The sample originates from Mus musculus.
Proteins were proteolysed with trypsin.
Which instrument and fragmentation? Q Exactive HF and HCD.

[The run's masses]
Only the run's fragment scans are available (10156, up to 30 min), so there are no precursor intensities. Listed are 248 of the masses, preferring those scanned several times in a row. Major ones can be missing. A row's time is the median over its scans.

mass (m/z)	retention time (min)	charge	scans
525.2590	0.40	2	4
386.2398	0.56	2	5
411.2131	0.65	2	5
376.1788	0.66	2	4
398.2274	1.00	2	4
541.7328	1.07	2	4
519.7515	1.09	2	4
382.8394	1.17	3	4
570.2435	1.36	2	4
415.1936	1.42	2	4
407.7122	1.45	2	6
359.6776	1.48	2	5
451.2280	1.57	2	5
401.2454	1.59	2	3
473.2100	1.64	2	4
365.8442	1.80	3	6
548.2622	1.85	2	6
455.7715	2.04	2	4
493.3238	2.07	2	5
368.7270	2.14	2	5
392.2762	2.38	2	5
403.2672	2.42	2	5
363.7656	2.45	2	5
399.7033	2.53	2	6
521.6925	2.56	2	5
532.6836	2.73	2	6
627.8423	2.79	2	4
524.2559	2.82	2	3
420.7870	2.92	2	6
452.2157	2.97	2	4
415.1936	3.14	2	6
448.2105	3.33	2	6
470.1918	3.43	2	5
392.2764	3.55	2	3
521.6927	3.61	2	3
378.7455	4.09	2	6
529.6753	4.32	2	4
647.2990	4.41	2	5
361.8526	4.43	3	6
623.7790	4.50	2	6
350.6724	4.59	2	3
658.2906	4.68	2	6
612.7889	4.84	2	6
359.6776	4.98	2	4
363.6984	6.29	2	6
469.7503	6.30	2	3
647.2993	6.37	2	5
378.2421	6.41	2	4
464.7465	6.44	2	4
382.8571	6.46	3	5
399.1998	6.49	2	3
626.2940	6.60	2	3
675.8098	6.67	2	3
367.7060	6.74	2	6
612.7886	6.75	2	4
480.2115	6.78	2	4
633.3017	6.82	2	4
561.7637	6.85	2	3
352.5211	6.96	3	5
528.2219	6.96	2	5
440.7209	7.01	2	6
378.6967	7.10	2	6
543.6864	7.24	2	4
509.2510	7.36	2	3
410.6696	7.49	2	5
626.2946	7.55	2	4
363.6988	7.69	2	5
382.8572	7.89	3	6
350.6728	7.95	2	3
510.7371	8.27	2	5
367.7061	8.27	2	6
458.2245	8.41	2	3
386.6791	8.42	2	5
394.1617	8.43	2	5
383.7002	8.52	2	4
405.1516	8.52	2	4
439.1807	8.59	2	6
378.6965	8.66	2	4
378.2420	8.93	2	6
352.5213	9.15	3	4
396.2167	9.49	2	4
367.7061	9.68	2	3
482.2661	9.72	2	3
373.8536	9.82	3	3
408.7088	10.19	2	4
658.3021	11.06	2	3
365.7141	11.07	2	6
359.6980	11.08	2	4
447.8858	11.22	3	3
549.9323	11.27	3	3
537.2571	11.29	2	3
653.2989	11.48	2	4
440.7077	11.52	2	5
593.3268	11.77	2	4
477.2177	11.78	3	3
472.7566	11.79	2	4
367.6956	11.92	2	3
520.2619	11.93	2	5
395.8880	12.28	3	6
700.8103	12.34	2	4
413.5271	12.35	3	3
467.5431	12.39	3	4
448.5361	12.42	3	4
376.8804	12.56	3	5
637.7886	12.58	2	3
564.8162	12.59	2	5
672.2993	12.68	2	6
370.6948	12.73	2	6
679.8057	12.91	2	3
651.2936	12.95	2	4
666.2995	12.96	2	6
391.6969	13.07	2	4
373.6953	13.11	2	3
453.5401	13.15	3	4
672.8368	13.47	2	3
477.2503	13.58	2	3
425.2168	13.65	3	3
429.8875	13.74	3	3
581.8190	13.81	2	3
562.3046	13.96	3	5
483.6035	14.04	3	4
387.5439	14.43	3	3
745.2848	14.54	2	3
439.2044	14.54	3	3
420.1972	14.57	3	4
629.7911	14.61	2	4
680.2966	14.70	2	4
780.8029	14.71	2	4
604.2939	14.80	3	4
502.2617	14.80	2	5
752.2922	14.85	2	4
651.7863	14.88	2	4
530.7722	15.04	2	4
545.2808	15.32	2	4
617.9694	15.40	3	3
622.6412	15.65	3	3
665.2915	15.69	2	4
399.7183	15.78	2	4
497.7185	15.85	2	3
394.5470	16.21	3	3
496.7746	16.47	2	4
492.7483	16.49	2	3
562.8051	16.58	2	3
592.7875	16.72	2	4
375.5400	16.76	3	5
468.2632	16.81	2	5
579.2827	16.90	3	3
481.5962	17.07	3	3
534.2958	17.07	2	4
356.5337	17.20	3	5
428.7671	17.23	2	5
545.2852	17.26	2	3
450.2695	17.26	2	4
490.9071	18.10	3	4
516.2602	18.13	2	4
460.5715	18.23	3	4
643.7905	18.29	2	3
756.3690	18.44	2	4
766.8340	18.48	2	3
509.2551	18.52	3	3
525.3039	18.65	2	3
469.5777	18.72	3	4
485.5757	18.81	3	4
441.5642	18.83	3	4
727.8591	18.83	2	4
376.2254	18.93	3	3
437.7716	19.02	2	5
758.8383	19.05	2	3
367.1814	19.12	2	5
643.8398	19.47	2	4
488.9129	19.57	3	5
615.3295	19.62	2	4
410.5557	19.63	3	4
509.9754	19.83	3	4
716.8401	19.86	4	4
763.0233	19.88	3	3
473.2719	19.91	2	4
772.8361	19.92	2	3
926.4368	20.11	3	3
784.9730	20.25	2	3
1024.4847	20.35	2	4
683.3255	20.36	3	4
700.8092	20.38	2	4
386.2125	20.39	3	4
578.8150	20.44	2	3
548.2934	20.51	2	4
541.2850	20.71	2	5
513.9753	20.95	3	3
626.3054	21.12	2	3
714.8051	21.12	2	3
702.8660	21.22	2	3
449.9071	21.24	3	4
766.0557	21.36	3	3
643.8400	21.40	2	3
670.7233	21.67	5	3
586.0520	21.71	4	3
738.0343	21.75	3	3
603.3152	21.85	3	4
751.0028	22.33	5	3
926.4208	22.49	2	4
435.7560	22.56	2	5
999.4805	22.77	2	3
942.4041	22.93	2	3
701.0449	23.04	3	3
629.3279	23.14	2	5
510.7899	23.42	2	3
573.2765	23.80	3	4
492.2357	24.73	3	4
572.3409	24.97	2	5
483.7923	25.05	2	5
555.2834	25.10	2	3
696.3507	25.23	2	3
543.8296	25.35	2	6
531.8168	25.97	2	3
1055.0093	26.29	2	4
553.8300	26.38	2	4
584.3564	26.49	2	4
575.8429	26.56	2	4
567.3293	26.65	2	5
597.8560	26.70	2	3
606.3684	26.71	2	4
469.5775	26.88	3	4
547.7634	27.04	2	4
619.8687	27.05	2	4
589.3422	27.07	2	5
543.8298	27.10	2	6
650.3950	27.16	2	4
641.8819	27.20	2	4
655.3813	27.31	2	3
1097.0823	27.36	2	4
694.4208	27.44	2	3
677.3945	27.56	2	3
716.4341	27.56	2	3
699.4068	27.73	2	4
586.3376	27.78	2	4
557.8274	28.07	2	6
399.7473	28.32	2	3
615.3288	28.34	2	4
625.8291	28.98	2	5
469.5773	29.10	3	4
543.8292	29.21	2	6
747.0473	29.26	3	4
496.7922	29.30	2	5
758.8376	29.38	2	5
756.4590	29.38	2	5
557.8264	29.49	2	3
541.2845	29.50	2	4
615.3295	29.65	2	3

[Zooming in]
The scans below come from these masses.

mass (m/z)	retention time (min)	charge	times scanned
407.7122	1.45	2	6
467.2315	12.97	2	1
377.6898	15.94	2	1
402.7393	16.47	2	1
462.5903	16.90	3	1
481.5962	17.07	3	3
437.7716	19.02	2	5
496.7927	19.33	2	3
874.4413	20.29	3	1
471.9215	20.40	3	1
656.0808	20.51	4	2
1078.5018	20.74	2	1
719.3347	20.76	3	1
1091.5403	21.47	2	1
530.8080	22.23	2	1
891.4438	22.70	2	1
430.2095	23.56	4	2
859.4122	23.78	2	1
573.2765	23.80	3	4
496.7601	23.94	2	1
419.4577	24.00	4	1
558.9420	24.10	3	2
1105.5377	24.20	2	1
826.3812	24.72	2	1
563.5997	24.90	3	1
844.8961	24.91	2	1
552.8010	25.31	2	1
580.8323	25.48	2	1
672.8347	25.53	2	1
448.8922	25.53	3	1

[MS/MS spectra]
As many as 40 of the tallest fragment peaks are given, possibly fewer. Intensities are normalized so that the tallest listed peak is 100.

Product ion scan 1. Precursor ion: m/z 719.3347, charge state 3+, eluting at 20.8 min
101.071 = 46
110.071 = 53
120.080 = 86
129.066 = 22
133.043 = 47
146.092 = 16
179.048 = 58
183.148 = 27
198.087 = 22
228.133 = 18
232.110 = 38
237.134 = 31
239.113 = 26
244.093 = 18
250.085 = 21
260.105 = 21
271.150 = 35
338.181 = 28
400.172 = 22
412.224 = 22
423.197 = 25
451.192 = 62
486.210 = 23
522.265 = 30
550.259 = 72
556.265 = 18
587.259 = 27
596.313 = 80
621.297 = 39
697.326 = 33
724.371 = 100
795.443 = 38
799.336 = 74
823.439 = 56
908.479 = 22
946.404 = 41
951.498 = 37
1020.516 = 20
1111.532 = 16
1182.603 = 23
Best match: GGRPLDQVQC(cam)VFPDTHVAC(cam)
Estimated confidence: near certain
Peak labels: [(179.048, "y(1)"), (250.085, "y(2)"), (486.210, "y(4)"), (587.259, "y(5)"), (799.336, "y(7)"), (400.172, "y(7)²⁺"), (946.404, "y(8)"), (271.150, "b(3)"), (596.313, "b(6)"), (724.371, "b(7)"), (823.439, "b(8)"), (412.224, "b(8)²⁺"), (951.498, "b(9)"), (1111.532, "b(10)"), (556.265, "b(10)²⁺"), (795.443, "a(8)"), (228.133, "internal QV"), (232.110, "internal C(cam)V-CO"), (237.134, "internal HV"), (239.113, "internal TH"), (244.093, "internal DQ"), (260.105, "internal C(cam)V"), (338.181, "internal THV"), (451.192, "internal PDTH"), (550.259, "internal PDTHV"), (621.297, "internal PDTHVA"), (101.071, "immonium Q"), (110.071, "immonium H"), (120.080, "immonium F"), (133.043, "immonium C(cam)")]

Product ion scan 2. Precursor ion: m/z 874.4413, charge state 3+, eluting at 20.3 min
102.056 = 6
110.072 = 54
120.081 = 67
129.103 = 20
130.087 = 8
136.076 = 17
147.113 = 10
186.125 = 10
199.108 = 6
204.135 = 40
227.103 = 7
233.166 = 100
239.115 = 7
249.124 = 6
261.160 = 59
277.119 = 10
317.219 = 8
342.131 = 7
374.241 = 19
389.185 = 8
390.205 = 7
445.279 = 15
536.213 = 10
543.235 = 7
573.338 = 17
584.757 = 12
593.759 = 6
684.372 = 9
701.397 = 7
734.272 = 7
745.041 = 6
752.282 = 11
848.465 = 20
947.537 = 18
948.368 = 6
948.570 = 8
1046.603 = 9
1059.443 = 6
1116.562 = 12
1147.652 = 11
Best match: LFEPEDGHSEPVHTVVFQGAAGIGK
Estimated confidence: near certain
Peak labels: [(147.113, "y(1)"), (204.135, "y(2)"), (317.219, "y(3)"), (374.241, "y(4)"), (445.279, "y(5)"), (573.338, "y(7)"), (701.397, "y(8)"), (848.465, "y(9)"), (947.537, "y(10)"), (1046.603, "y(11)"), (1147.652, "y(12)"), (1116.562, "y(22)²⁺"), (261.160, "b(2)"), (390.205, "b(3)"), (129.103, "y(1)-H2O"), (130.087, "y(1)-NH3"), (186.125, "y(2)-H2O"), (684.372, "y(8)-NH3"), (233.166, "a(2)"), (199.108, "internal EP-CO"), (227.103, "internal EP"), (239.115, "internal HT"), (249.124, "internal FE-CO"), (277.119, "internal FE"), (342.131, "internal PED"), (536.213, "internal PEDGH"), (102.056, "immonium E"), (110.072, "immonium H"), (120.081, "immonium F")]

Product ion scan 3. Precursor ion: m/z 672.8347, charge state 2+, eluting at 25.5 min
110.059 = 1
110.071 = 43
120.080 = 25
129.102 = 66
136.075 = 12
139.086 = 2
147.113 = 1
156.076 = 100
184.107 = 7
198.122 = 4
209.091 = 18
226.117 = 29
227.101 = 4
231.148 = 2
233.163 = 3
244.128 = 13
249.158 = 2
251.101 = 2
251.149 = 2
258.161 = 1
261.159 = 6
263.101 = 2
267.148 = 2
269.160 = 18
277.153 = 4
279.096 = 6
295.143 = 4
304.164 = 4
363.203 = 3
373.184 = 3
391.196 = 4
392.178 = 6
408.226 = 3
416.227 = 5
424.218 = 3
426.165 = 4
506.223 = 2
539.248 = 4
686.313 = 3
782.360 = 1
Best match: DKFDYLFFIH
Estimated confidence: near certain
Peak labels: [(156.076, "y(1)"), (269.160, "y(2)"), (416.227, "y(3)"), (244.128, "b(2)"), (391.196, "b(3)"), (506.223, "b(4)"), (251.149, "y(2)-H2O"), (226.117, "b(2)-H2O"), (227.101, "b(2)-NH3"), (373.184, "b(3)-H2O"), (363.203, "a(3)"), (233.163, "internal LF-CO"), (249.158, "internal YL-CO"), (251.101, "internal DY-CO"), (261.159, "internal LF"), (263.101, "internal FD"), (267.148, "internal FF-CO"), (277.153, "internal YL"), (279.096, "internal DY"), (295.143, "internal FF"), (392.178, "internal DYL"), (408.226, "internal LFF"), (424.218, "internal YLF"), (426.165, "internal FDY"), (539.248, "internal FDYL"), (110.071, "immonium H"), (120.080, "immonium F"), (136.075, "immonium Y")]

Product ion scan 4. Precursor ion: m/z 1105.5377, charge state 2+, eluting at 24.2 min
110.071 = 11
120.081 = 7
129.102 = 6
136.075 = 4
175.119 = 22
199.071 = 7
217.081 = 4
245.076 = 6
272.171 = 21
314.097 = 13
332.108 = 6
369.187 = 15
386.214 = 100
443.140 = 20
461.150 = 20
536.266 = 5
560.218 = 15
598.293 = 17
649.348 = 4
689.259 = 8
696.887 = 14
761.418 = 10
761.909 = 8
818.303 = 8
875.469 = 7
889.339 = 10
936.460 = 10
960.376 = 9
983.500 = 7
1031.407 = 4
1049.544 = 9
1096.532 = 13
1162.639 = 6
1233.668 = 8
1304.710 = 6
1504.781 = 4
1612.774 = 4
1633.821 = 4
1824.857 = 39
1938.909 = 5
Best match: (fo)-SESEVEEAAAIIAQRPDNPR
Estimated confidence: likely
Could also be: S(fo)ESEVEEAAAIIAQRPDNPR - long shot
Too few site-determining ions to place the modification firmly.
Peak labels, assuming the first: [(175.119, "y(1)"), (272.171, "y(2)"), (386.214, "y(3)"), (598.293, "y(5)"), (696.887, "y(13)²⁺"), (875.469, "y(16)²⁺"), (983.500, "y(18)²⁺"), (245.076, "b(2)"), (332.108, "b(3)"), (461.150, "b(4)"), (560.218, "b(5)"), (689.259, "b(6)"), (818.303, "b(7)"), (889.339, "b(8)"), (960.376, "b(9)"), (1031.407, "b(10)"), (1612.774, "b(15)"), (1824.857, "b(17)"), (1938.909, "b(18)"), (369.187, "y(3)-NH3"), (936.460, "y(8)-NH3"), (1049.544, "y(9)-NH3"), (1162.639, "y(10)-NH3"), (1233.668, "y(11)-NH3"), (1304.710, "y(12)-NH3"), (1504.781, "y(14)-NH3"), (1633.821, "y(15)-NH3"), (314.097, "b(3)-H2O"), (443.140, "b(4)-H2O"), (217.081, "a(2)"), (1096.532, "prec-H2O²⁺")]

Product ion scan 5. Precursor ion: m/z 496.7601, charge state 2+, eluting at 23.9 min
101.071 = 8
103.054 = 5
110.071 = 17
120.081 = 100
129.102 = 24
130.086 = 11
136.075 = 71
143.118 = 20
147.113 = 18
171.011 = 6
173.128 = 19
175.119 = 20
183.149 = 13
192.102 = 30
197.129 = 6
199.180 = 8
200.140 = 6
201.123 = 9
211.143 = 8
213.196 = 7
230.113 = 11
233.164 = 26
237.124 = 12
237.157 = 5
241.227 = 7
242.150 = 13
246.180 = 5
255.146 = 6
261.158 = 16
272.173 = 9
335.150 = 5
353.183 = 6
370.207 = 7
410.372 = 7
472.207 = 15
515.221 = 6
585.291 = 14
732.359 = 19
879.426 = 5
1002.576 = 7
Best match: LFFIHC(cam)R
Estimated confidence: near certain
Peak labels: [(175.119, "y(1)"), (335.150, "y(2)"), (472.207, "y(3)"), (585.291, "y(4)"), (732.359, "y(5)"), (879.426, "y(6)"), (261.158, "b(2)"), (233.164, "a(2)"), (110.071, "immonium H"), (120.081, "immonium F")]

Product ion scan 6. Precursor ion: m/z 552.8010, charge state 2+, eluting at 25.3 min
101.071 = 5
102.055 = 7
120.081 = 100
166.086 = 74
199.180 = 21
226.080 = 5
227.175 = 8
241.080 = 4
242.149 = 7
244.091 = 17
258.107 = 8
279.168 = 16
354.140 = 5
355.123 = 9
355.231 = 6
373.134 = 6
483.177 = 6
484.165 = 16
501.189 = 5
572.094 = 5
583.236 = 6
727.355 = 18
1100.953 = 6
Best match: LIQENEVLF
Estimated confidence: near certain
Peak labels: [(166.086, "y(1)"), (279.168, "y(2)"), (227.175, "b(2)"), (355.231, "b(3)"), (727.355, "b(6)"), (199.180, "a(2)"), (226.080, "internal EN-H2O"), (242.149, "internal IQ"), (244.091, "internal EN"), (258.107, "internal QE"), (355.123, "internal ENE-H2O"), (373.134, "internal ENE"), (501.189, "internal QENE"), (101.071, "immonium Q"), (102.055, "immonium E"), (120.081, "immonium F")]

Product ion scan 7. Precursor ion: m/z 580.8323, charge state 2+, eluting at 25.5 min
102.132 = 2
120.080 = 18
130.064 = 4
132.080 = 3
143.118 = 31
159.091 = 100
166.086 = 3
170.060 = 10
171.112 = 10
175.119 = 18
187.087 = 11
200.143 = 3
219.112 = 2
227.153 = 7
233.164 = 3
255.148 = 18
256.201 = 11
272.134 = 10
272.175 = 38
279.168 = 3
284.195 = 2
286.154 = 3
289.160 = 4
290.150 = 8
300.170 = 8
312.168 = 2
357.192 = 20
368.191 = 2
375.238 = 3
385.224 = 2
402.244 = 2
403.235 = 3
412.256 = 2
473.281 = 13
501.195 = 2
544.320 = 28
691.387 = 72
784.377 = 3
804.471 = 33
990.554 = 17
Best match: AVWIFAAINR
Estimated confidence: near certain
Peak labels: [(175.119, "y(1)"), (289.160, "y(2)"), (402.244, "y(3)"), (473.281, "y(4)"), (544.320, "y(5)"), (691.387, "y(6)"), (804.471, "y(7)"), (990.554, "y(8)"), (171.112, "b(2)"), (357.192, "b(3)"), (272.134, "y(2)-NH3"), (143.118, "a(2)"), (219.112, "internal FA"), (272.175, "internal WI-CO"), (286.154, "internal VW"), (290.150, "internal FAA"), (300.170, "internal WI"), (403.235, "internal IFAA"), (120.080, "immonium F"), (159.091, "immonium W")]

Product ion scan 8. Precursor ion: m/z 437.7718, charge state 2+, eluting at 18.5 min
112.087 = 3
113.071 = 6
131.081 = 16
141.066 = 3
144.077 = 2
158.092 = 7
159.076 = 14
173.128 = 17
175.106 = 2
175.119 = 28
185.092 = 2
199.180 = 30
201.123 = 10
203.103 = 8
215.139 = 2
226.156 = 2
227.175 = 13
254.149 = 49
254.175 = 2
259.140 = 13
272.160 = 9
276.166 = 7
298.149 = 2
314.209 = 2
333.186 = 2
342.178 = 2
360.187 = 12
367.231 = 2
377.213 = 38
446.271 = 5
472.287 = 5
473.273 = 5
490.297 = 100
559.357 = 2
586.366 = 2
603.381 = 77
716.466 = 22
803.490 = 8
Best match: ASLLITTR
Estimated confidence: near certain
Peak labels: [(175.119, "y(1)"), (276.166, "y(2)"), (377.213, "y(3)"), (490.297, "y(4)"), (603.381, "y(5)"), (716.466, "y(6)"), (803.490, "y(7)"), (159.076, "b(2)"), (272.160, "b(3)"), (158.092, "y(1)-NH3"), (259.140, "y(2)-NH3"), (360.187, "y(3)-NH3"), (472.287, "y(4)-H2O"), (473.273, "y(4)-NH3"), (141.066, "b(2)-H2O"), (254.149, "b(3)-H2O"), (367.231, "b(4)-H2O"), (131.081, "a(2)"), (173.128, "internal SL-CO"), (175.106, "internal TT-CO"), (185.092, "internal TT-H2O"), (199.180, "internal LL-CO"), (201.123, "internal SL"), (203.103, "internal TT"), (215.139, "internal IT"), (227.175, "internal LL"), (314.209, "internal SLL"), (112.087, "immonium R-NH3")]

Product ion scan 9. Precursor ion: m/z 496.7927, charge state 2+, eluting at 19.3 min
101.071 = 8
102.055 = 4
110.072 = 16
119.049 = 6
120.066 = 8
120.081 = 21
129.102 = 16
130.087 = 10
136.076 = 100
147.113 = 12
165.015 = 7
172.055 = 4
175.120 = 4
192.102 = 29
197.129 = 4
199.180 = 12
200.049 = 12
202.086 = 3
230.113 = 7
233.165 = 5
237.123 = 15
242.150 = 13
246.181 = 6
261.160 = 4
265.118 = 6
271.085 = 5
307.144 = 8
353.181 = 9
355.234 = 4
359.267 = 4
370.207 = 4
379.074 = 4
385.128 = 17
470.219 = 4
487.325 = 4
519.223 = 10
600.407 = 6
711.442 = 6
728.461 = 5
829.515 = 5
Best match: YTQLQLVK
Estimated confidence: near certain
Peak labels: [(147.113, "y(1)"), (246.181, "y(2)"), (359.267, "y(3)"), (487.325, "y(4)"), (600.407, "y(5)"), (728.461, "y(6)"), (829.515, "y(7)"), (265.118, "b(2)"), (129.102, "y(1)-H2O"), (130.087, "y(1)-NH3"), (711.442, "y(6)-NH3"), (237.123, "a(2)"), (230.113, "internal TQ"), (242.150, "internal QL"), (355.234, "internal LQL"), (370.207, "internal QLQ"), (101.071, "immonium Q"), (136.076, "immonium Y")]

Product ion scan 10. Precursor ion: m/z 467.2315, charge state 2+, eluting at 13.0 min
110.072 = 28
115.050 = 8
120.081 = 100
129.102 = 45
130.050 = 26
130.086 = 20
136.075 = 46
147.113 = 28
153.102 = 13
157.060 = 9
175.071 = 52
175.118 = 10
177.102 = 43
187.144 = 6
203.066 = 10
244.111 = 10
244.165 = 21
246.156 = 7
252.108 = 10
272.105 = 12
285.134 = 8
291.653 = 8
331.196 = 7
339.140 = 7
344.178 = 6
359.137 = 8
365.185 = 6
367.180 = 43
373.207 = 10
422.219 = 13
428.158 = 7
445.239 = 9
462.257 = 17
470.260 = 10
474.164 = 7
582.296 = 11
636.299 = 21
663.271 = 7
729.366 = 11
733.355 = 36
Best match: GFFHNSPK
Estimated confidence: near certain
Peak labels: [(147.113, "y(1)"), (244.165, "y(2)"), (331.196, "y(3)"), (445.239, "y(4)"), (582.296, "y(5)"), (291.653, "y(5)²⁺"), (729.366, "y(6)"), (365.185, "y(6)²⁺"), (129.102, "y(1)-H2O"), (130.086, "y(1)-NH3"), (177.102, "a(2)"), (339.140, "internal HNS"), (110.072, "immonium H"), (120.081, "immonium F")]

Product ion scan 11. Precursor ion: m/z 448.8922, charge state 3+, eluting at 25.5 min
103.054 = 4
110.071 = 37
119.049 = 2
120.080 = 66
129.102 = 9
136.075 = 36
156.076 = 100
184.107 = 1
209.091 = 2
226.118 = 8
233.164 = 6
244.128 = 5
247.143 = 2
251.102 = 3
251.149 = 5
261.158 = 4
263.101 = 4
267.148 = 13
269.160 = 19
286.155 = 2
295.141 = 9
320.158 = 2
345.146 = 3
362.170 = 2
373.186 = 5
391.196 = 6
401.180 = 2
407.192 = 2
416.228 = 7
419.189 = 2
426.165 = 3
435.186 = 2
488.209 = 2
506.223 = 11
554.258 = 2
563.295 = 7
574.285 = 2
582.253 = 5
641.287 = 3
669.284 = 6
The same neutral mass as scan 3, in a different charge state and at about the same time. Recurring here: that scan's b(2), b(3), b(4), y(1), y(2) and y(3).
Best match: DKFDYLFFIH
Estimated confidence: near certain
Peak labels: [(156.076, "y(1)"), (269.160, "y(2)"), (416.228, "y(3)"), (563.295, "y(4)"), (244.128, "b(2)"), (391.196, "b(3)"), (506.223, "b(4)"), (669.284, "b(5)"), (251.149, "y(2)-H2O"), (226.118, "b(2)-H2O"), (373.186, "b(3)-H2O"), (488.209, "b(4)-H2O"), (641.287, "a(5)"), (233.164, "internal LF-CO"), (261.158, "internal LF"), (263.101, "internal FD"), (267.148, "internal FF-CO"), (295.141, "internal FF"), (426.165, "internal FDY"), (554.258, "internal KFDY"), (110.071, "immonium H"), (120.080, "immonium F"), (136.075, "immonium Y")]

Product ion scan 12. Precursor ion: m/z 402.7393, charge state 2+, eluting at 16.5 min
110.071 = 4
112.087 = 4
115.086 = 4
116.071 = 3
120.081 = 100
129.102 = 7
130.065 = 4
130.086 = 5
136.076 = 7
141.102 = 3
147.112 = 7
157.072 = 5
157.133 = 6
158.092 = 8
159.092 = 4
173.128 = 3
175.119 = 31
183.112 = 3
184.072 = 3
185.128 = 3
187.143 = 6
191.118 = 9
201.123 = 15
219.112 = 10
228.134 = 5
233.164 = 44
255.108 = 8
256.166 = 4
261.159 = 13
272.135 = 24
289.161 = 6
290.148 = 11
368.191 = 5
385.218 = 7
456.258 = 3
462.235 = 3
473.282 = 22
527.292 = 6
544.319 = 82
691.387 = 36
Compared with scan 7, this peptide measures about 356.19 Da lighter. The peaks in common include scan 7's y(1), y(2), y(4), y(5) and y(6).
Best match: IFAAINR
Estimated confidence: near certain
Peak labels: [(175.119, "y(1)"), (289.161, "y(2)"), (473.282, "y(4)"), (544.319, "y(5)"), (691.387, "y(6)"), (261.159, "b(2)"), (158.092, "y(1)-NH3"), (272.135, "y(2)-NH3"), (456.258, "y(4)-NH3"), (527.292, "y(5)-NH3"), (385.218, "b(4)-H2O"), (233.164, "a(2)"), (157.133, "internal AI-CO"), (185.128, "internal AI"), (191.118, "internal FA-CO"), (219.112, "internal FA"), (228.134, "internal IN"), (256.166, "internal AAI"), (290.148, "internal FAA"), (112.087, "immonium R-NH3"), (120.081, "immonium F")]

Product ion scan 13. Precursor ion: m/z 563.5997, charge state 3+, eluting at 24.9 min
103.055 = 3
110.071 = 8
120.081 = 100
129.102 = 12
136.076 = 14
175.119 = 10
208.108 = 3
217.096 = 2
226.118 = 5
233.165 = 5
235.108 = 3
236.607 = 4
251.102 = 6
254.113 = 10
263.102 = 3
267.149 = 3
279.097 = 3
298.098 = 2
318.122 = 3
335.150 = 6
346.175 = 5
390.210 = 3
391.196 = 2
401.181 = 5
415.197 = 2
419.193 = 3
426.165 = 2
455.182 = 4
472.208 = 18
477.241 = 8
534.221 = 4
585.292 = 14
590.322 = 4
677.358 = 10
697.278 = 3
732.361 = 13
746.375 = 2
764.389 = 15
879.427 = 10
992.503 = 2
Against scan 5, the neutral mass is about 696.27 Da heavier. Recurring here: scan 5's y(1), y(2), y(3), y(4), y(5) and y(6).
Best match: (fo)-DKFDYLFFIHC(cam)R
Estimated confidence: very likely
Peak labels: [(175.119, "y(1)"), (335.150, "y(2)"), (472.208, "y(3)"), (236.607, "y(3)²⁺"), (585.292, "y(4)"), (732.361, "y(5)"), (879.427, "y(6)"), (992.503, "y(7)"), (419.193, "b(3)"), (534.221, "b(4)"), (697.278, "b(5)"), (318.122, "y(2)-NH3"), (455.182, "y(3)-NH3"), (764.389, "y(11)-H2O²⁺"), (254.113, "b(2)-H2O"), (401.181, "b(3)-H2O"), (391.196, "a(3)"), (235.108, "internal FD-CO"), (251.102, "internal DY-CO"), (263.102, "internal FD"), (279.097, "internal DY"), (298.098, "internal HC(cam)"), (426.165, "internal FDY"), (110.071, "immonium H"), (120.081, "immonium F"), (136.076, "immonium Y")]

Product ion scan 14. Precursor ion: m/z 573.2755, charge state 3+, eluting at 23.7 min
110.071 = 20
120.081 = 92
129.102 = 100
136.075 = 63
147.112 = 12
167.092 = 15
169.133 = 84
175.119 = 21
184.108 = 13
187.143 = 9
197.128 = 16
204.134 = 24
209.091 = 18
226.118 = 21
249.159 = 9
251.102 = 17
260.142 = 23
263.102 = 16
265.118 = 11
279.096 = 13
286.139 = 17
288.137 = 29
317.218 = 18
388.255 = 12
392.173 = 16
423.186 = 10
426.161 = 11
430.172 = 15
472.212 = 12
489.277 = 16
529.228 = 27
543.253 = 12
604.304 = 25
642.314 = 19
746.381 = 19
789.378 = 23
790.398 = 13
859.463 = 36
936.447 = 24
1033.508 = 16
Best match: DKFDYLFFIH(cam)C(cam)R
Estimated confidence: toss-up
Peak labels: [(175.119, "y(1)"), (529.228, "y(3)"), (265.118, "y(3)²⁺"), (642.314, "y(4)"), (789.378, "y(5)"), (936.447, "y(6)"), (226.118, "b(2)-H2O"), (426.161, "internal FDY"), (110.071, "immonium H"), (120.081, "immonium F"), (136.075, "immonium Y")]

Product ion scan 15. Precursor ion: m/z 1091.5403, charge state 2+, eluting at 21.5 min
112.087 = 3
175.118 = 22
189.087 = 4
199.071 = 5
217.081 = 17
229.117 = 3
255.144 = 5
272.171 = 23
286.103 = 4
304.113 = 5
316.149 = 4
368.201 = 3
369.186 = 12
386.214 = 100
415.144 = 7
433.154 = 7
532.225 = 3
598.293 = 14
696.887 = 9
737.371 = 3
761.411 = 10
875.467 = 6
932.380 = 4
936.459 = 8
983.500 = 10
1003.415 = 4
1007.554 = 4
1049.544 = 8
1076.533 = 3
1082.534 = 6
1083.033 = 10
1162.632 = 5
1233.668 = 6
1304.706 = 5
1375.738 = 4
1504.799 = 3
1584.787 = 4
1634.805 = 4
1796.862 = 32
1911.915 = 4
Best match: SESEVEEAAAIIAQRPDNPR
Estimated confidence: near certain
Peak labels: [(175.118, "y(1)"), (272.171, "y(2)"), (386.214, "y(3)"), (598.293, "y(5)"), (696.887, "y(13)²⁺"), (761.411, "y(14)²⁺"), (875.467, "y(16)²⁺"), (983.500, "y(18)²⁺"), (217.081, "b(2)"), (304.113, "b(3)"), (433.154, "b(4)"), (532.225, "b(5)"), (932.380, "b(9)"), (1003.415, "b(10)"), (1584.787, "b(15)"), (1796.862, "b(17)"), (255.144, "y(2)-NH3"), (368.201, "y(3)-H2O"), (369.186, "y(3)-NH3"), (737.371, "y(6)-NH3"), (936.459, "y(8)-NH3"), (1049.544, "y(9)-NH3"), (1162.632, "y(10)-NH3"), (1233.668, "y(11)-NH3"), (1304.706, "y(12)-NH3"), (1375.738, "y(13)-NH3"), (199.071, "b(2)-H2O"), (286.103, "b(3)-H2O"), (415.144, "b(4)-H2O"), (189.087, "a(2)"), (1082.534, "prec-H2O²⁺"), (1083.033, "prec-NH3²⁺"), (229.117, "internal EV"), (316.149, "internal SEV"), (112.087, "immonium R-NH3")]

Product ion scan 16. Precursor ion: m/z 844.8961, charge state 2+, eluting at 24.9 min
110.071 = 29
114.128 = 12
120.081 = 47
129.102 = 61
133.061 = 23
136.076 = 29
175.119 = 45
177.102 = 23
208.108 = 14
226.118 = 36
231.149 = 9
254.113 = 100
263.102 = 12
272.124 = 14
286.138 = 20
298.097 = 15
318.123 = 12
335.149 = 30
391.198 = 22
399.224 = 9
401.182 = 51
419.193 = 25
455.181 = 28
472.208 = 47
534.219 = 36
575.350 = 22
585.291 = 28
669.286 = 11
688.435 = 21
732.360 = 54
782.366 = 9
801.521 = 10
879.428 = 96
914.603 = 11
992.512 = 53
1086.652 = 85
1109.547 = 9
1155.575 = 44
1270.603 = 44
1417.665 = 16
The same neutral mass as scan 13, at another charge and at about the same time. Recurring here: scan 13's b(4), y(1), y(2), y(3), y(4), y(5), y(6) and y(7).
Best match: (fo)-DKFDYLFFIHC(cam)R
Estimated confidence: very likely
Peak labels: [(175.119, "y(1)"), (335.149, "y(2)"), (472.208, "y(3)"), (585.291, "y(4)"), (732.360, "y(5)"), (879.428, "y(6)"), (992.512, "y(7)"), (1155.575, "y(8)"), (1270.603, "y(9)"), (1417.665, "y(10)"), (272.124, "b(2)"), (419.193, "b(3)"), (534.219, "b(4)"), (318.123, "y(2)-NH3"), (455.181, "y(3)-NH3"), (254.113, "b(2)-H2O"), (401.182, "b(3)-H2O"), (391.198, "a(3)"), (263.102, "internal FD"), (298.097, "internal HC(cam)"), (110.071, "immonium H"), (120.081, "immonium F"), (136.076, "immonium Y")]

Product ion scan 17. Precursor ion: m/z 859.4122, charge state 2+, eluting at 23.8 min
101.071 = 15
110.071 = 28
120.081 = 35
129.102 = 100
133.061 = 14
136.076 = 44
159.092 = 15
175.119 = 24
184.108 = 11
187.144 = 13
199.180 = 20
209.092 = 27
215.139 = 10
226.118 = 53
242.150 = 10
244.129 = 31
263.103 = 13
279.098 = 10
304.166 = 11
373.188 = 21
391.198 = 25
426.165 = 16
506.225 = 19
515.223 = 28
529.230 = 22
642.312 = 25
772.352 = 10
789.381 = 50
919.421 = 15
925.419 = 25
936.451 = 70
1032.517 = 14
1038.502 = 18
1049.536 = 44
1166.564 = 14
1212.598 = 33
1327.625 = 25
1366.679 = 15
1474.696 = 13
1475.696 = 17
Compared with scan 3, the neutral mass is about 373.15 Da heavier. Recurring here: that scan's b(2), b(3) and b(4). Shifted by that mass: that scan's y(1) to 529.230 (y(3) here), y(2) to 642.312 (y(4) here), y(3) to 789.381 (y(5) here).
Best match: DKFDYLFFIH(cam)C(cam)R
Estimated confidence: very likely
Peak labels: [(175.119, "y(1)"), (529.230, "y(3)"), (642.312, "y(4)"), (789.381, "y(5)"), (936.451, "y(6)"), (1049.536, "y(7)"), (1212.598, "y(8)"), (1327.625, "y(9)"), (1474.696, "y(10)"), (244.129, "b(2)"), (391.198, "b(3)"), (506.225, "b(4)"), (772.352, "b(11)²⁺"), (919.421, "y(6)-NH3"), (1032.517, "y(7)-NH3"), (226.118, "b(2)-H2O"), (373.188, "b(3)-H2O"), (263.103, "internal FD"), (279.098, "internal DY"), (426.165, "internal FDY"), (110.071, "immonium H"), (120.081, "immonium F"), (136.076, "immonium Y"), (1475.696, "y(10) 13C")]

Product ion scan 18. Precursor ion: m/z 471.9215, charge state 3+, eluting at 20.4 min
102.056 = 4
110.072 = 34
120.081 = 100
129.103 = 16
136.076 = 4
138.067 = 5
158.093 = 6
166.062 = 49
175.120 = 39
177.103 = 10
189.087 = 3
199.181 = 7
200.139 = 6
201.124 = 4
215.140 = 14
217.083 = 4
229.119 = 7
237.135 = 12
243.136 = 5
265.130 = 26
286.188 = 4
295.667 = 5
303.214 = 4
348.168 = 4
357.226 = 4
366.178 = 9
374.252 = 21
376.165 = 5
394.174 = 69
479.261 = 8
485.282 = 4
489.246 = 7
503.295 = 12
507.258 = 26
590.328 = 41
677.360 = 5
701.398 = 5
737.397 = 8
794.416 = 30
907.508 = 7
Best match: (fo)-HVEILGFSEAKR
Estimated confidence: very likely
Peak labels: [(175.120, "y(1)"), (303.214, "y(2)"), (374.252, "y(3)"), (503.295, "y(4)"), (590.328, "y(5)"), (295.667, "y(5)²⁺"), (737.397, "y(6)"), (794.416, "y(7)"), (907.508, "y(8)"), (166.062, "b(1)"), (265.130, "b(2)"), (394.174, "b(3)"), (507.258, "b(4)"), (677.360, "b(6)"), (158.093, "y(1)-NH3"), (286.188, "y(2)-NH3"), (357.226, "y(3)-NH3"), (485.282, "y(4)-H2O"), (376.165, "b(3)-H2O"), (489.246, "b(4)-H2O"), (138.067, "a(1)"), (237.135, "a(2)"), (366.178, "a(3)"), (479.261, "a(4)"), (189.087, "internal SE-CO"), (200.139, "internal AK"), (201.124, "internal VE-CO"), (215.140, "internal EI-CO"), (217.083, "internal SE"), (229.119, "internal VE"), (243.136, "internal EI"), (102.056, "immonium E"), (110.072, "immonium H"), (120.081, "immonium F")]

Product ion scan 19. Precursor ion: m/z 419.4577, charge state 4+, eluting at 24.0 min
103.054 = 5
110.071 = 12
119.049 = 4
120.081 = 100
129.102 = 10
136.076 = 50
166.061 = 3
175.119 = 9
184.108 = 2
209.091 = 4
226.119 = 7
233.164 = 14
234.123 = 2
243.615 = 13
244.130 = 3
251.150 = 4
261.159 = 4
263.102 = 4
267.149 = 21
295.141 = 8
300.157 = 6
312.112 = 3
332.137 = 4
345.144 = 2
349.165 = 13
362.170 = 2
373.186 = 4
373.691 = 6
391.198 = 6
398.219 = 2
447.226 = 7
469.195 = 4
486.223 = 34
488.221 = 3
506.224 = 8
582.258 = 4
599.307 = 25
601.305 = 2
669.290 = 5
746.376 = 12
Against scan 17, this peptide measures about 43.01 Da lighter. Recurring here: scan 17's b(2), b(3), b(4) and y(1). Moved by the same mass: scan 17's y(3) to 486.223, y(4) to 599.307, y(5) to 746.376.
Best match: DKFDYLFFIHC(pam)R
Estimated confidence: very likely
Peak labels: [(175.119, "y(1)"), (349.165, "y(2)"), (486.223, "y(3)"), (243.615, "y(3)²⁺"), (599.307, "y(4)"), (300.157, "y(4)²⁺"), (746.376, "y(5)"), (373.691, "y(5)²⁺"), (447.226, "y(6)²⁺"), (244.130, "b(2)"), (391.198, "b(3)"), (506.224, "b(4)"), (669.290, "b(5)"), (332.137, "y(2)-NH3"), (469.195, "y(3)-NH3"), (226.119, "b(2)-H2O"), (373.186, "b(3)-H2O"), (233.164, "internal LF-CO"), (251.150, "internal IH"), (261.159, "internal LF"), (263.102, "internal FD"), (267.149, "internal FF-CO"), (295.141, "internal FF"), (312.112, "internal HC(pam)"), (398.219, "internal FIH"), (110.071, "immonium H"), (120.081, "immonium F"), (136.076, "immonium Y")]

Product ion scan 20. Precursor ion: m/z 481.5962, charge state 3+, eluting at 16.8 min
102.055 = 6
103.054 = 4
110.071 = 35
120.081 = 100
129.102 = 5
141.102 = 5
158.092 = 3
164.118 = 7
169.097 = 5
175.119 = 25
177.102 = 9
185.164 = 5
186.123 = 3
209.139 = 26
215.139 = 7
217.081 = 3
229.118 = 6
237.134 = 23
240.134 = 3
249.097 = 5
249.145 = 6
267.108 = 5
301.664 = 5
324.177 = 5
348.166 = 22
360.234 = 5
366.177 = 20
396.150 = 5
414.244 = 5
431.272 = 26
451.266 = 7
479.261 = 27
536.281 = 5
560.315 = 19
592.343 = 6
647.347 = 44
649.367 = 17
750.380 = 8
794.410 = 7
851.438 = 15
Best match: HVEILGFSEAK(cam)R
Estimated confidence: very likely
Peak labels: [(175.119, "y(1)"), (360.234, "y(2)"), (431.272, "y(3)"), (560.315, "y(4)"), (647.347, "y(5)"), (324.177, "y(5)²⁺"), (794.410, "y(6)"), (851.438, "y(7)"), (237.134, "b(2)"), (366.177, "b(3)"), (479.261, "b(4)"), (240.134, "b(4)²⁺"), (592.343, "b(5)"), (649.367, "b(6)"), (158.092, "y(1)-NH3"), (414.244, "y(3)-NH3"), (348.166, "b(3)-H2O"), (209.139, "a(2)"), (451.266, "a(4)"), (217.081, "internal SE"), (229.118, "internal VE"), (102.055, "immonium E"), (110.071, "immonium H"), (120.081, "immonium F")]

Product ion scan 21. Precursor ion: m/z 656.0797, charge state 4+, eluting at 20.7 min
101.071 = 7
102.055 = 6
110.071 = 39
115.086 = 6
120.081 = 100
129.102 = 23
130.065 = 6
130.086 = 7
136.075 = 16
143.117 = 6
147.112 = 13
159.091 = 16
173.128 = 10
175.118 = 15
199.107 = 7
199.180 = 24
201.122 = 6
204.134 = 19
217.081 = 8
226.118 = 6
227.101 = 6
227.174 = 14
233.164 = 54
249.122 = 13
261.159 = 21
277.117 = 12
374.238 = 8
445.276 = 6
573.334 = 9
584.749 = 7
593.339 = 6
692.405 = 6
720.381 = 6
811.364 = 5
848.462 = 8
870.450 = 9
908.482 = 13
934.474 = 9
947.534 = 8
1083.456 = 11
Same neutral mass as scan 2, at another charge and at about the same time. The peaks in common include scan 2's b(2), y(1), y(2), y(4), y(5), y(7), y(9) and y(10).
Best match: LFEPEDGHSEPVHTVVFQGAAGIGK
Estimated confidence: very likely
Peak labels: [(147.112, "y(1)"), (204.134, "y(2)"), (374.238, "y(4)"), (445.276, "y(5)"), (573.334, "y(7)"), (848.462, "y(9)"), (947.534, "y(10)"), (261.159, "b(2)"), (129.102, "y(1)-H2O"), (130.086, "y(1)-NH3"), (908.482, "y(18)-H2O²⁺"), (233.164, "a(2)"), (173.128, "internal TV-CO"), (199.107, "internal EP-CO"), (201.122, "internal TV"), (217.081, "internal SE"), (227.101, "internal EP"), (249.122, "internal FE-CO"), (277.117, "internal FE"), (101.071, "immonium Q"), (102.055, "immonium E"), (110.071, "immonium H"), (120.081, "immonium F")]

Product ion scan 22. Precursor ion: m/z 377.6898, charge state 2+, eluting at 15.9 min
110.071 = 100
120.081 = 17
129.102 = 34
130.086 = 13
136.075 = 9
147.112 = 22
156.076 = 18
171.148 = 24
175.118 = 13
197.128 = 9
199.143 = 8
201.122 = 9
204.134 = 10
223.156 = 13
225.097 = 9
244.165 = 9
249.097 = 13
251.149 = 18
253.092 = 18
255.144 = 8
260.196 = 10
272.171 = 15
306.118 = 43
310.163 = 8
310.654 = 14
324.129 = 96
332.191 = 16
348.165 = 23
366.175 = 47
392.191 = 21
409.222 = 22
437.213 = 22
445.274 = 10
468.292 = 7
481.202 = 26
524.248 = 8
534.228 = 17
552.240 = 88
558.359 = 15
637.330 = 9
Best match: ADHLDLA
Estimated confidence: likely
Peak labels: [(324.129, "b(3)"), (437.213, "b(4)"), (552.240, "b(5)"), (306.118, "b(3)-H2O"), (534.228, "b(5)-H2O"), (409.222, "a(4)"), (524.248, "a(5)"), (223.156, "internal HL-CO"), (225.097, "internal DH-CO"), (251.149, "internal HL"), (253.092, "internal DH"), (366.175, "internal DHL"), (481.202, "internal DHLD"), (110.071, "immonium H")]

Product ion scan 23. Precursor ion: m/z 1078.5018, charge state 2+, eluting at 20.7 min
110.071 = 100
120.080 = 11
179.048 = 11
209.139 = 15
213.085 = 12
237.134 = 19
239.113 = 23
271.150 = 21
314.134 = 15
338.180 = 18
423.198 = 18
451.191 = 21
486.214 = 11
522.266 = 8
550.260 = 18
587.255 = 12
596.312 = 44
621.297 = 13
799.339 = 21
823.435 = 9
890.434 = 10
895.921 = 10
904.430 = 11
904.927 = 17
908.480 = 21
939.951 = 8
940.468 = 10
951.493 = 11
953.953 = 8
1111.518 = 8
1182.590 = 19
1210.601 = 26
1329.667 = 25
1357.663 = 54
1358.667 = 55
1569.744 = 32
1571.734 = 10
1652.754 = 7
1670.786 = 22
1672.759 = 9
The same neutral mass as scan 1, at another charge and at about the same time. Recurring here: scan 1's b(6), b(8), b(9), b(10), y(1), y(4), y(5) and y(7).
Best match: GGRPLDQVQC(cam)VFPDTHVAC(cam)
Estimated confidence: near certain
Peak labels: [(179.048, "y(1)"), (486.214, "y(4)"), (587.255, "y(5)"), (799.339, "y(7)"), (271.150, "b(3)"), (596.312, "b(6)"), (823.435, "b(8)"), (951.493, "b(9)"), (1111.518, "b(10)"), (1210.601, "b(11)"), (1357.663, "b(12)"), (1569.744, "b(14)"), (1670.786, "b(15)"), (904.430, "b(16)²⁺"), (953.953, "b(17)²⁺"), (1652.754, "b(15)-H2O"), (895.921, "b(16)-NH3²⁺"), (1329.667, "a(12)"), (209.139, "internal HV-CO"), (213.085, "internal PD"), (237.134, "internal HV"), (239.113, "internal TH"), (314.134, "internal PDT"), (338.180, "internal THV"), (451.191, "internal PDTH"), (550.260, "internal PDTHV"), (621.297, "internal PDTHVA"), (110.071, "immonium H"), (120.080, "immonium F"), (904.927, "b(16)²⁺ 13C"), (1358.667, "b(12) 13C")]

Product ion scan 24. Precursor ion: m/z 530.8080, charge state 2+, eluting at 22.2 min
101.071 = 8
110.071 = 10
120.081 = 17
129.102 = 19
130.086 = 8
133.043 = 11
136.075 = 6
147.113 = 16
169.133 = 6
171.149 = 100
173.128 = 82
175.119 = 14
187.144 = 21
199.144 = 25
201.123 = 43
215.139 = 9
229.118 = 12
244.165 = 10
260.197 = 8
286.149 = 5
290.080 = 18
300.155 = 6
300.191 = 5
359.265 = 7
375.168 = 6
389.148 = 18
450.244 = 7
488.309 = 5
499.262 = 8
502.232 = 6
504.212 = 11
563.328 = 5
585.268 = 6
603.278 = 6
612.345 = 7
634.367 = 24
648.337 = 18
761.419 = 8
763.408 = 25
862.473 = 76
Best match: VVTLC(cam)EVLK
Estimated confidence: near certain
Peak labels: [(147.113, "y(1)"), (260.197, "y(2)"), (359.265, "y(3)"), (488.309, "y(4)"), (648.337, "y(5)"), (761.419, "y(6)"), (862.473, "y(7)"), (199.144, "b(2)"), (300.191, "b(3)"), (129.102, "y(1)-H2O"), (130.086, "y(1)-NH3"), (171.149, "a(2)"), (375.168, "internal TLC(cam)"), (389.148, "internal C(cam)EV"), (502.232, "internal LC(cam)EV"), (504.212, "internal TLC(cam)E"), (133.043, "immonium C(cam)")]

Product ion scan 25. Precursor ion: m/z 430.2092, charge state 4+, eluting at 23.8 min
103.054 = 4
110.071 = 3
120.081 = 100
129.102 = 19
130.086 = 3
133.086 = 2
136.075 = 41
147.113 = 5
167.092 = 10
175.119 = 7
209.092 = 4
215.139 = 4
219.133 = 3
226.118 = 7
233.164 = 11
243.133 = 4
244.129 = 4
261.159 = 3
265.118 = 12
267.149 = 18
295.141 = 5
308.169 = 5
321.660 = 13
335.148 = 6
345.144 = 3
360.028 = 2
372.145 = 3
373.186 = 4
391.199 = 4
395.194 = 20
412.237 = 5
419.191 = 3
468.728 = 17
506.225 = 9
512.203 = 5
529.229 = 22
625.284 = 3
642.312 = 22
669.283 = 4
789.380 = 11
Same neutral mass as scan 17, at another charge and at about the same time. The peaks in common include that scan's b(2), b(3), b(4), y(1), y(3), y(4) and y(5).
Best match: DKFDYLFFIH(cam)C(cam)R
Estimated confidence: very likely
Peak labels: [(175.119, "y(1)"), (335.148, "y(2)"), (529.229, "y(3)"), (265.118, "y(3)²⁺"), (642.312, "y(4)"), (321.660, "y(4)²⁺"), (789.380, "y(5)"), (395.194, "y(5)²⁺"), (468.728, "y(6)²⁺"), (244.129, "b(2)"), (391.199, "b(3)"), (506.225, "b(4)"), (669.283, "b(5)"), (512.203, "y(3)-NH3"), (625.284, "y(4)-NH3"), (226.118, "b(2)-H2O"), (373.186, "b(3)-H2O"), (233.164, "internal LF-CO"), (261.159, "internal LF"), (267.149, "internal FF-CO"), (295.141, "internal FF"), (308.169, "internal IH(cam)"), (110.071, "immonium H"), (120.081, "immonium F"), (136.075, "immonium Y")]

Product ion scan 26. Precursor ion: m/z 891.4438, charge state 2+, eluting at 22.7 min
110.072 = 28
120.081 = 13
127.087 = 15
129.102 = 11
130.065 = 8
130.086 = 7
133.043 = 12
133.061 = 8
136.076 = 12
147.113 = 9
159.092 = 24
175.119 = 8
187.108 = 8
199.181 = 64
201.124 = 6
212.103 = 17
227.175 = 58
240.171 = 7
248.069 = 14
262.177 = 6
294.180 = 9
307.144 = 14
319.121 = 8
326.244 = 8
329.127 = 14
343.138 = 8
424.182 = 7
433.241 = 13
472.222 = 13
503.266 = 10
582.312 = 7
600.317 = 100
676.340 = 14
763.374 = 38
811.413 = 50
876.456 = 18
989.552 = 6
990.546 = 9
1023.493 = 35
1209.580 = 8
Best match: LIVSC(cam)WPDPNPPVC(cam)K
Estimated confidence: very likely
Peak labels: [(147.113, "y(1)"), (307.144, "y(2)"), (503.266, "y(4)"), (600.317, "y(5)"), (811.413, "y(7)"), (1023.493, "y(9)"), (1209.580, "y(10)"), (227.175, "b(2)"), (326.244, "b(3)"), (129.102, "y(1)-H2O"), (130.086, "y(1)-NH3"), (199.181, "a(2)"), (187.108, "internal VS"), (212.103, "internal PN"), (248.069, "internal SC(cam)"), (294.180, "internal PPV"), (424.182, "internal PDPN"), (133.043, "immonium C(cam)"), (159.092, "immonium W")]

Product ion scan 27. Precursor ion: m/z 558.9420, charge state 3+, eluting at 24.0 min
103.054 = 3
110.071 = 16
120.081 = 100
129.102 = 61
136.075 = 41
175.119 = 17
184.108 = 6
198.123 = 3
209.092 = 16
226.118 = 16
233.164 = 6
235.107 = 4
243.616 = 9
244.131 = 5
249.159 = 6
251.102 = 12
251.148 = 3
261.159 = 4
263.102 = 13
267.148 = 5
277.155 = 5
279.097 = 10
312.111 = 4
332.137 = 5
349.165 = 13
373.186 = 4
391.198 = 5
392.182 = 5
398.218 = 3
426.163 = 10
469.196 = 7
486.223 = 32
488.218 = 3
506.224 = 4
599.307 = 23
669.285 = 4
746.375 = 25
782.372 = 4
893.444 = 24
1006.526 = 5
The same neutral mass as scan 19, at another charge and at about the same time. Shared peaks include scan 19's b(4), b(5), y(1), y(2), y(3), y(3)²⁺, y(4) and y(5).
Best match: DKFDYLFFIHC(pam)R
Estimated confidence: very likely
Peak labels: [(175.119, "y(1)"), (349.165, "y(2)"), (486.223, "y(3)"), (243.616, "y(3)²⁺"), (599.307, "y(4)"), (746.375, "y(5)"), (893.444, "y(6)"), (1006.526, "y(7)"), (244.131, "b(2)"), (391.198, "b(3)"), (506.224, "b(4)"), (669.285, "b(5)"), (782.372, "b(6)"), (332.137, "y(2)-NH3"), (469.196, "y(3)-NH3"), (226.118, "b(2)-H2O"), (373.186, "b(3)-H2O"), (488.218, "b(4)-H2O"), (233.164, "internal LF-CO"), (235.107, "internal FD-CO"), (249.159, "internal YL-CO"), (251.102, "internal DY-CO"), (251.148, "internal IH"), (261.159, "internal LF"), (263.102, "internal FD"), (277.155, "internal YL"), (279.097, "internal DY"), (312.111, "internal HC(pam)"), (392.182, "internal DYL"), (398.218, "internal FIH"), (426.163, "internal FDY"), (110.071, "immonium H"), (120.081, "immonium F"), (136.075, "immonium Y")]

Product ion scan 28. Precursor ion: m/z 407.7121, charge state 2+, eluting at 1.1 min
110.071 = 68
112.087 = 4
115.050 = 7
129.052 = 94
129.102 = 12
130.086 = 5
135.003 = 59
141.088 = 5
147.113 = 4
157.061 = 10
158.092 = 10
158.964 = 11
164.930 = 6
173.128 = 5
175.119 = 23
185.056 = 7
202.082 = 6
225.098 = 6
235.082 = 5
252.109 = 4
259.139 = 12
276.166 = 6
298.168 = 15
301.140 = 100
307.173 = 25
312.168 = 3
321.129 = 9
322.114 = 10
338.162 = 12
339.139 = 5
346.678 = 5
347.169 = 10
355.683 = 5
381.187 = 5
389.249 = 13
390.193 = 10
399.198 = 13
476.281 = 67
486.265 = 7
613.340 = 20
Best match: SNHSLTR
Estimated confidence: near certain
Peak labels: [(175.119, "y(1)"), (276.166, "y(2)"), (389.249, "y(3)"), (476.281, "y(4)"), (613.340, "y(5)"), (307.173, "y(5)²⁺"), (202.082, "b(2)"), (339.139, "b(3)"), (158.092, "y(1)-NH3"), (259.139, "y(2)-NH3"), (298.168, "y(5)-H2O²⁺"), (355.683, "y(6)-NH3²⁺"), (185.056, "b(2)-NH3"), (321.129, "b(3)-H2O"), (322.114, "b(3)-NH3"), (399.198, "prec-NH3²⁺"), (225.098, "internal HS"), (252.109, "internal NH"), (110.071, "immonium H"), (112.087, "immonium R-NH3")]

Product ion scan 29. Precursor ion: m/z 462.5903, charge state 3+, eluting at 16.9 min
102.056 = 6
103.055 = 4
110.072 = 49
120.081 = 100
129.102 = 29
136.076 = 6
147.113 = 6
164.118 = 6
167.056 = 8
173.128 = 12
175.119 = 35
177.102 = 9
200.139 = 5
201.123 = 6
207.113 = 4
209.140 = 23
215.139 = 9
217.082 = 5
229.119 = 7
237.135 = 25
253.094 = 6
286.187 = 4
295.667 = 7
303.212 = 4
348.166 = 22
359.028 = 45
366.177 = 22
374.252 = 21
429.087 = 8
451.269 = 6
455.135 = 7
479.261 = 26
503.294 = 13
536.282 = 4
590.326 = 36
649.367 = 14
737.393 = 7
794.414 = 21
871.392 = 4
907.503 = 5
Compared with scan 20, this peptide measures about 57.02 Da lighter. Recurring here: scan 20's b(2), b(3), b(4), b(6) and y(1). Moved by the same mass, divided by the ion's charge: that scan's y(2) to 303.212, y(3) to 374.252, y(4) to 503.294, y(5) to 590.326, y(5)²⁺ to 295.667.
Best match: HVEILGFSEAKR
Estimated confidence: near certain
Peak labels: [(175.119, "y(1)"), (303.212, "y(2)"), (374.252, "y(3)"), (503.294, "y(4)"), (590.326, "y(5)"), (295.667, "y(5)²⁺"), (737.393, "y(6)"), (794.414, "y(7)"), (907.503, "y(8)"), (237.135, "b(2)"), (366.177, "b(3)"), (479.261, "b(4)"), (649.367, "b(6)"), (286.187, "y(2)-NH3"), (348.166, "b(3)-H2O"), (209.140, "a(2)"), (451.269, "a(4)"), (200.139, "internal AK"), (201.123, "internal VE-CO"), (217.082, "internal SE"), (229.119, "internal VE"), (102.056, "immonium E"), (110.072, "immonium H"), (120.081, "immonium F")]

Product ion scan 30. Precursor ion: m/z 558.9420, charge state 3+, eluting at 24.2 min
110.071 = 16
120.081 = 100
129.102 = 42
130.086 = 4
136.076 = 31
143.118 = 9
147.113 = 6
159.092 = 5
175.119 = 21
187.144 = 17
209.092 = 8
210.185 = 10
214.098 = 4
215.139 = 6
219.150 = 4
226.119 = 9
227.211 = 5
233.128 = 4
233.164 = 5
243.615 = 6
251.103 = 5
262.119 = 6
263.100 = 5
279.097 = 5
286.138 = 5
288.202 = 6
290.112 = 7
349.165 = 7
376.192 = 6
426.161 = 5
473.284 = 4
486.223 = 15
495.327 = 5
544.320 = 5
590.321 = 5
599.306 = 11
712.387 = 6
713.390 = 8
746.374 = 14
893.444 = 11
Same precursor as scan 27 and at about the same time. The peaks in common include that scan's y(1), y(2), y(3), y(3)²⁺, y(4), y(5) and y(6).
Best match: DKFDYLFFIHC(pam)R
Estimated confidence: very likely
Peak labels: [(175.119, "y(1)"), (349.165, "y(2)"), (486.223, "y(3)"), (243.615, "y(3)²⁺"), (599.306, "y(4)"), (746.374, "y(5)"), (893.444, "y(6)"), (226.119, "b(2)-H2O"), (251.103, "internal DY-CO"), (263.100, "internal FD"), (279.097, "internal DY"), (110.071, "immonium H"), (120.081, "immonium F"), (136.076, "immonium Y")]

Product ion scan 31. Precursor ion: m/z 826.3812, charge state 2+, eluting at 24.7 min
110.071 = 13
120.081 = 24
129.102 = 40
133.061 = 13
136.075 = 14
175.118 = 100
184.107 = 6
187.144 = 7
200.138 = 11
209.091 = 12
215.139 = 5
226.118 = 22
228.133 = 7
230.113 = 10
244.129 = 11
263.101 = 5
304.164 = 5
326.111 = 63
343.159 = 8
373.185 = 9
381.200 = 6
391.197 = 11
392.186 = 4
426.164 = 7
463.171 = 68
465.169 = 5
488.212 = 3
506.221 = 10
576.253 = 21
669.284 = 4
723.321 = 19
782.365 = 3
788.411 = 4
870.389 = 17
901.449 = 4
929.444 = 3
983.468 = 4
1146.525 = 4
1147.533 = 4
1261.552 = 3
Against scan 25, this peptide measures about 66.06 Da lighter. Recurring here: scan 25's b(2), b(3), b(4), b(5) and y(1). Moved by the same mass: that scan's y(3) to 463.171, y(4) to 576.253, y(5) to 723.321.
Best match: DKFDYLFFIHC(triox)R
Estimated confidence: very likely
Peak labels: [(175.118, "y(1)"), (326.111, "y(2)"), (463.171, "y(3)"), (576.253, "y(4)"), (723.321, "y(5)"), (870.389, "y(6)"), (983.468, "y(7)"), (1146.525, "y(8)"), (1261.552, "y(9)"), (244.129, "b(2)"), (391.197, "b(3)"), (506.221, "b(4)"), (669.284, "b(5)"), (782.365, "b(6)"), (929.444, "b(7)"), (226.118, "b(2)-H2O"), (373.185, "b(3)-H2O"), (488.212, "b(4)-H2O"), (263.101, "internal FD"), (426.164, "internal FDY"), (110.071, "immonium H"), (120.081, "immonium F"), (136.075, "immonium Y"), (1147.533, "y(8) 13C")]

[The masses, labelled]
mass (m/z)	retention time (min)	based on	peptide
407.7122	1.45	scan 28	SNHSLTR
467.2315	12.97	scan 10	GFFHNSPK
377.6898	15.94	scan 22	ADHLDLA (uncertain)
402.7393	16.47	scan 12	IFAAINR
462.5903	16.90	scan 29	HVEILGFSEAKR
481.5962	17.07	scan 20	HVEILGFSEAK(cam)R
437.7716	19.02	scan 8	ASLLITTR
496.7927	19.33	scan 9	YTQLQLVK
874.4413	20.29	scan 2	LFEPEDGHSEPVHTVVFQGAAGIGK
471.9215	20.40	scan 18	(fo)-HVEILGFSEAKR
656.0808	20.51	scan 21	LFEPEDGHSEPVHTVVFQGAAGIGK
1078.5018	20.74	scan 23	GGRPLDQVQC(cam)VFPDTHVAC(cam)
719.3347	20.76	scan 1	GGRPLDQVQC(cam)VFPDTHVAC(cam)
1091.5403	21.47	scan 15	SESEVEEAAAIIAQRPDNPR
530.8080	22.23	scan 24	VVTLC(cam)EVLK
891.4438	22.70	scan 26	LIVSC(cam)WPDPNPPVC(cam)K
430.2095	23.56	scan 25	DKFDYLFFIH(cam)C(cam)R
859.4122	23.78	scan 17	DKFDYLFFIH(cam)C(cam)R
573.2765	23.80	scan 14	DKFDYLFFIH(cam)C(cam)R (only a guess)
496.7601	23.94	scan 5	LFFIHC(cam)R
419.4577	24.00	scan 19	DKFDYLFFIHC(pam)R
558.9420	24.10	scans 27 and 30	DKFDYLFFIHC(pam)R
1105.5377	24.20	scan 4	(fo)-SESEVEEAAAIIAQRPDNPR (site uncertain)
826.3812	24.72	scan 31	DKFDYLFFIHC(triox)R
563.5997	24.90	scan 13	(fo)-DKFDYLFFIHC(cam)R
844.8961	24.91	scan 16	(fo)-DKFDYLFFIHC(cam)R
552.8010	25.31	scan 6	LIQENEVLF
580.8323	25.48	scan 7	AVWIFAAINR
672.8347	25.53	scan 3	DKFDYLFFIH
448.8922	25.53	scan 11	DKFDYLFFIH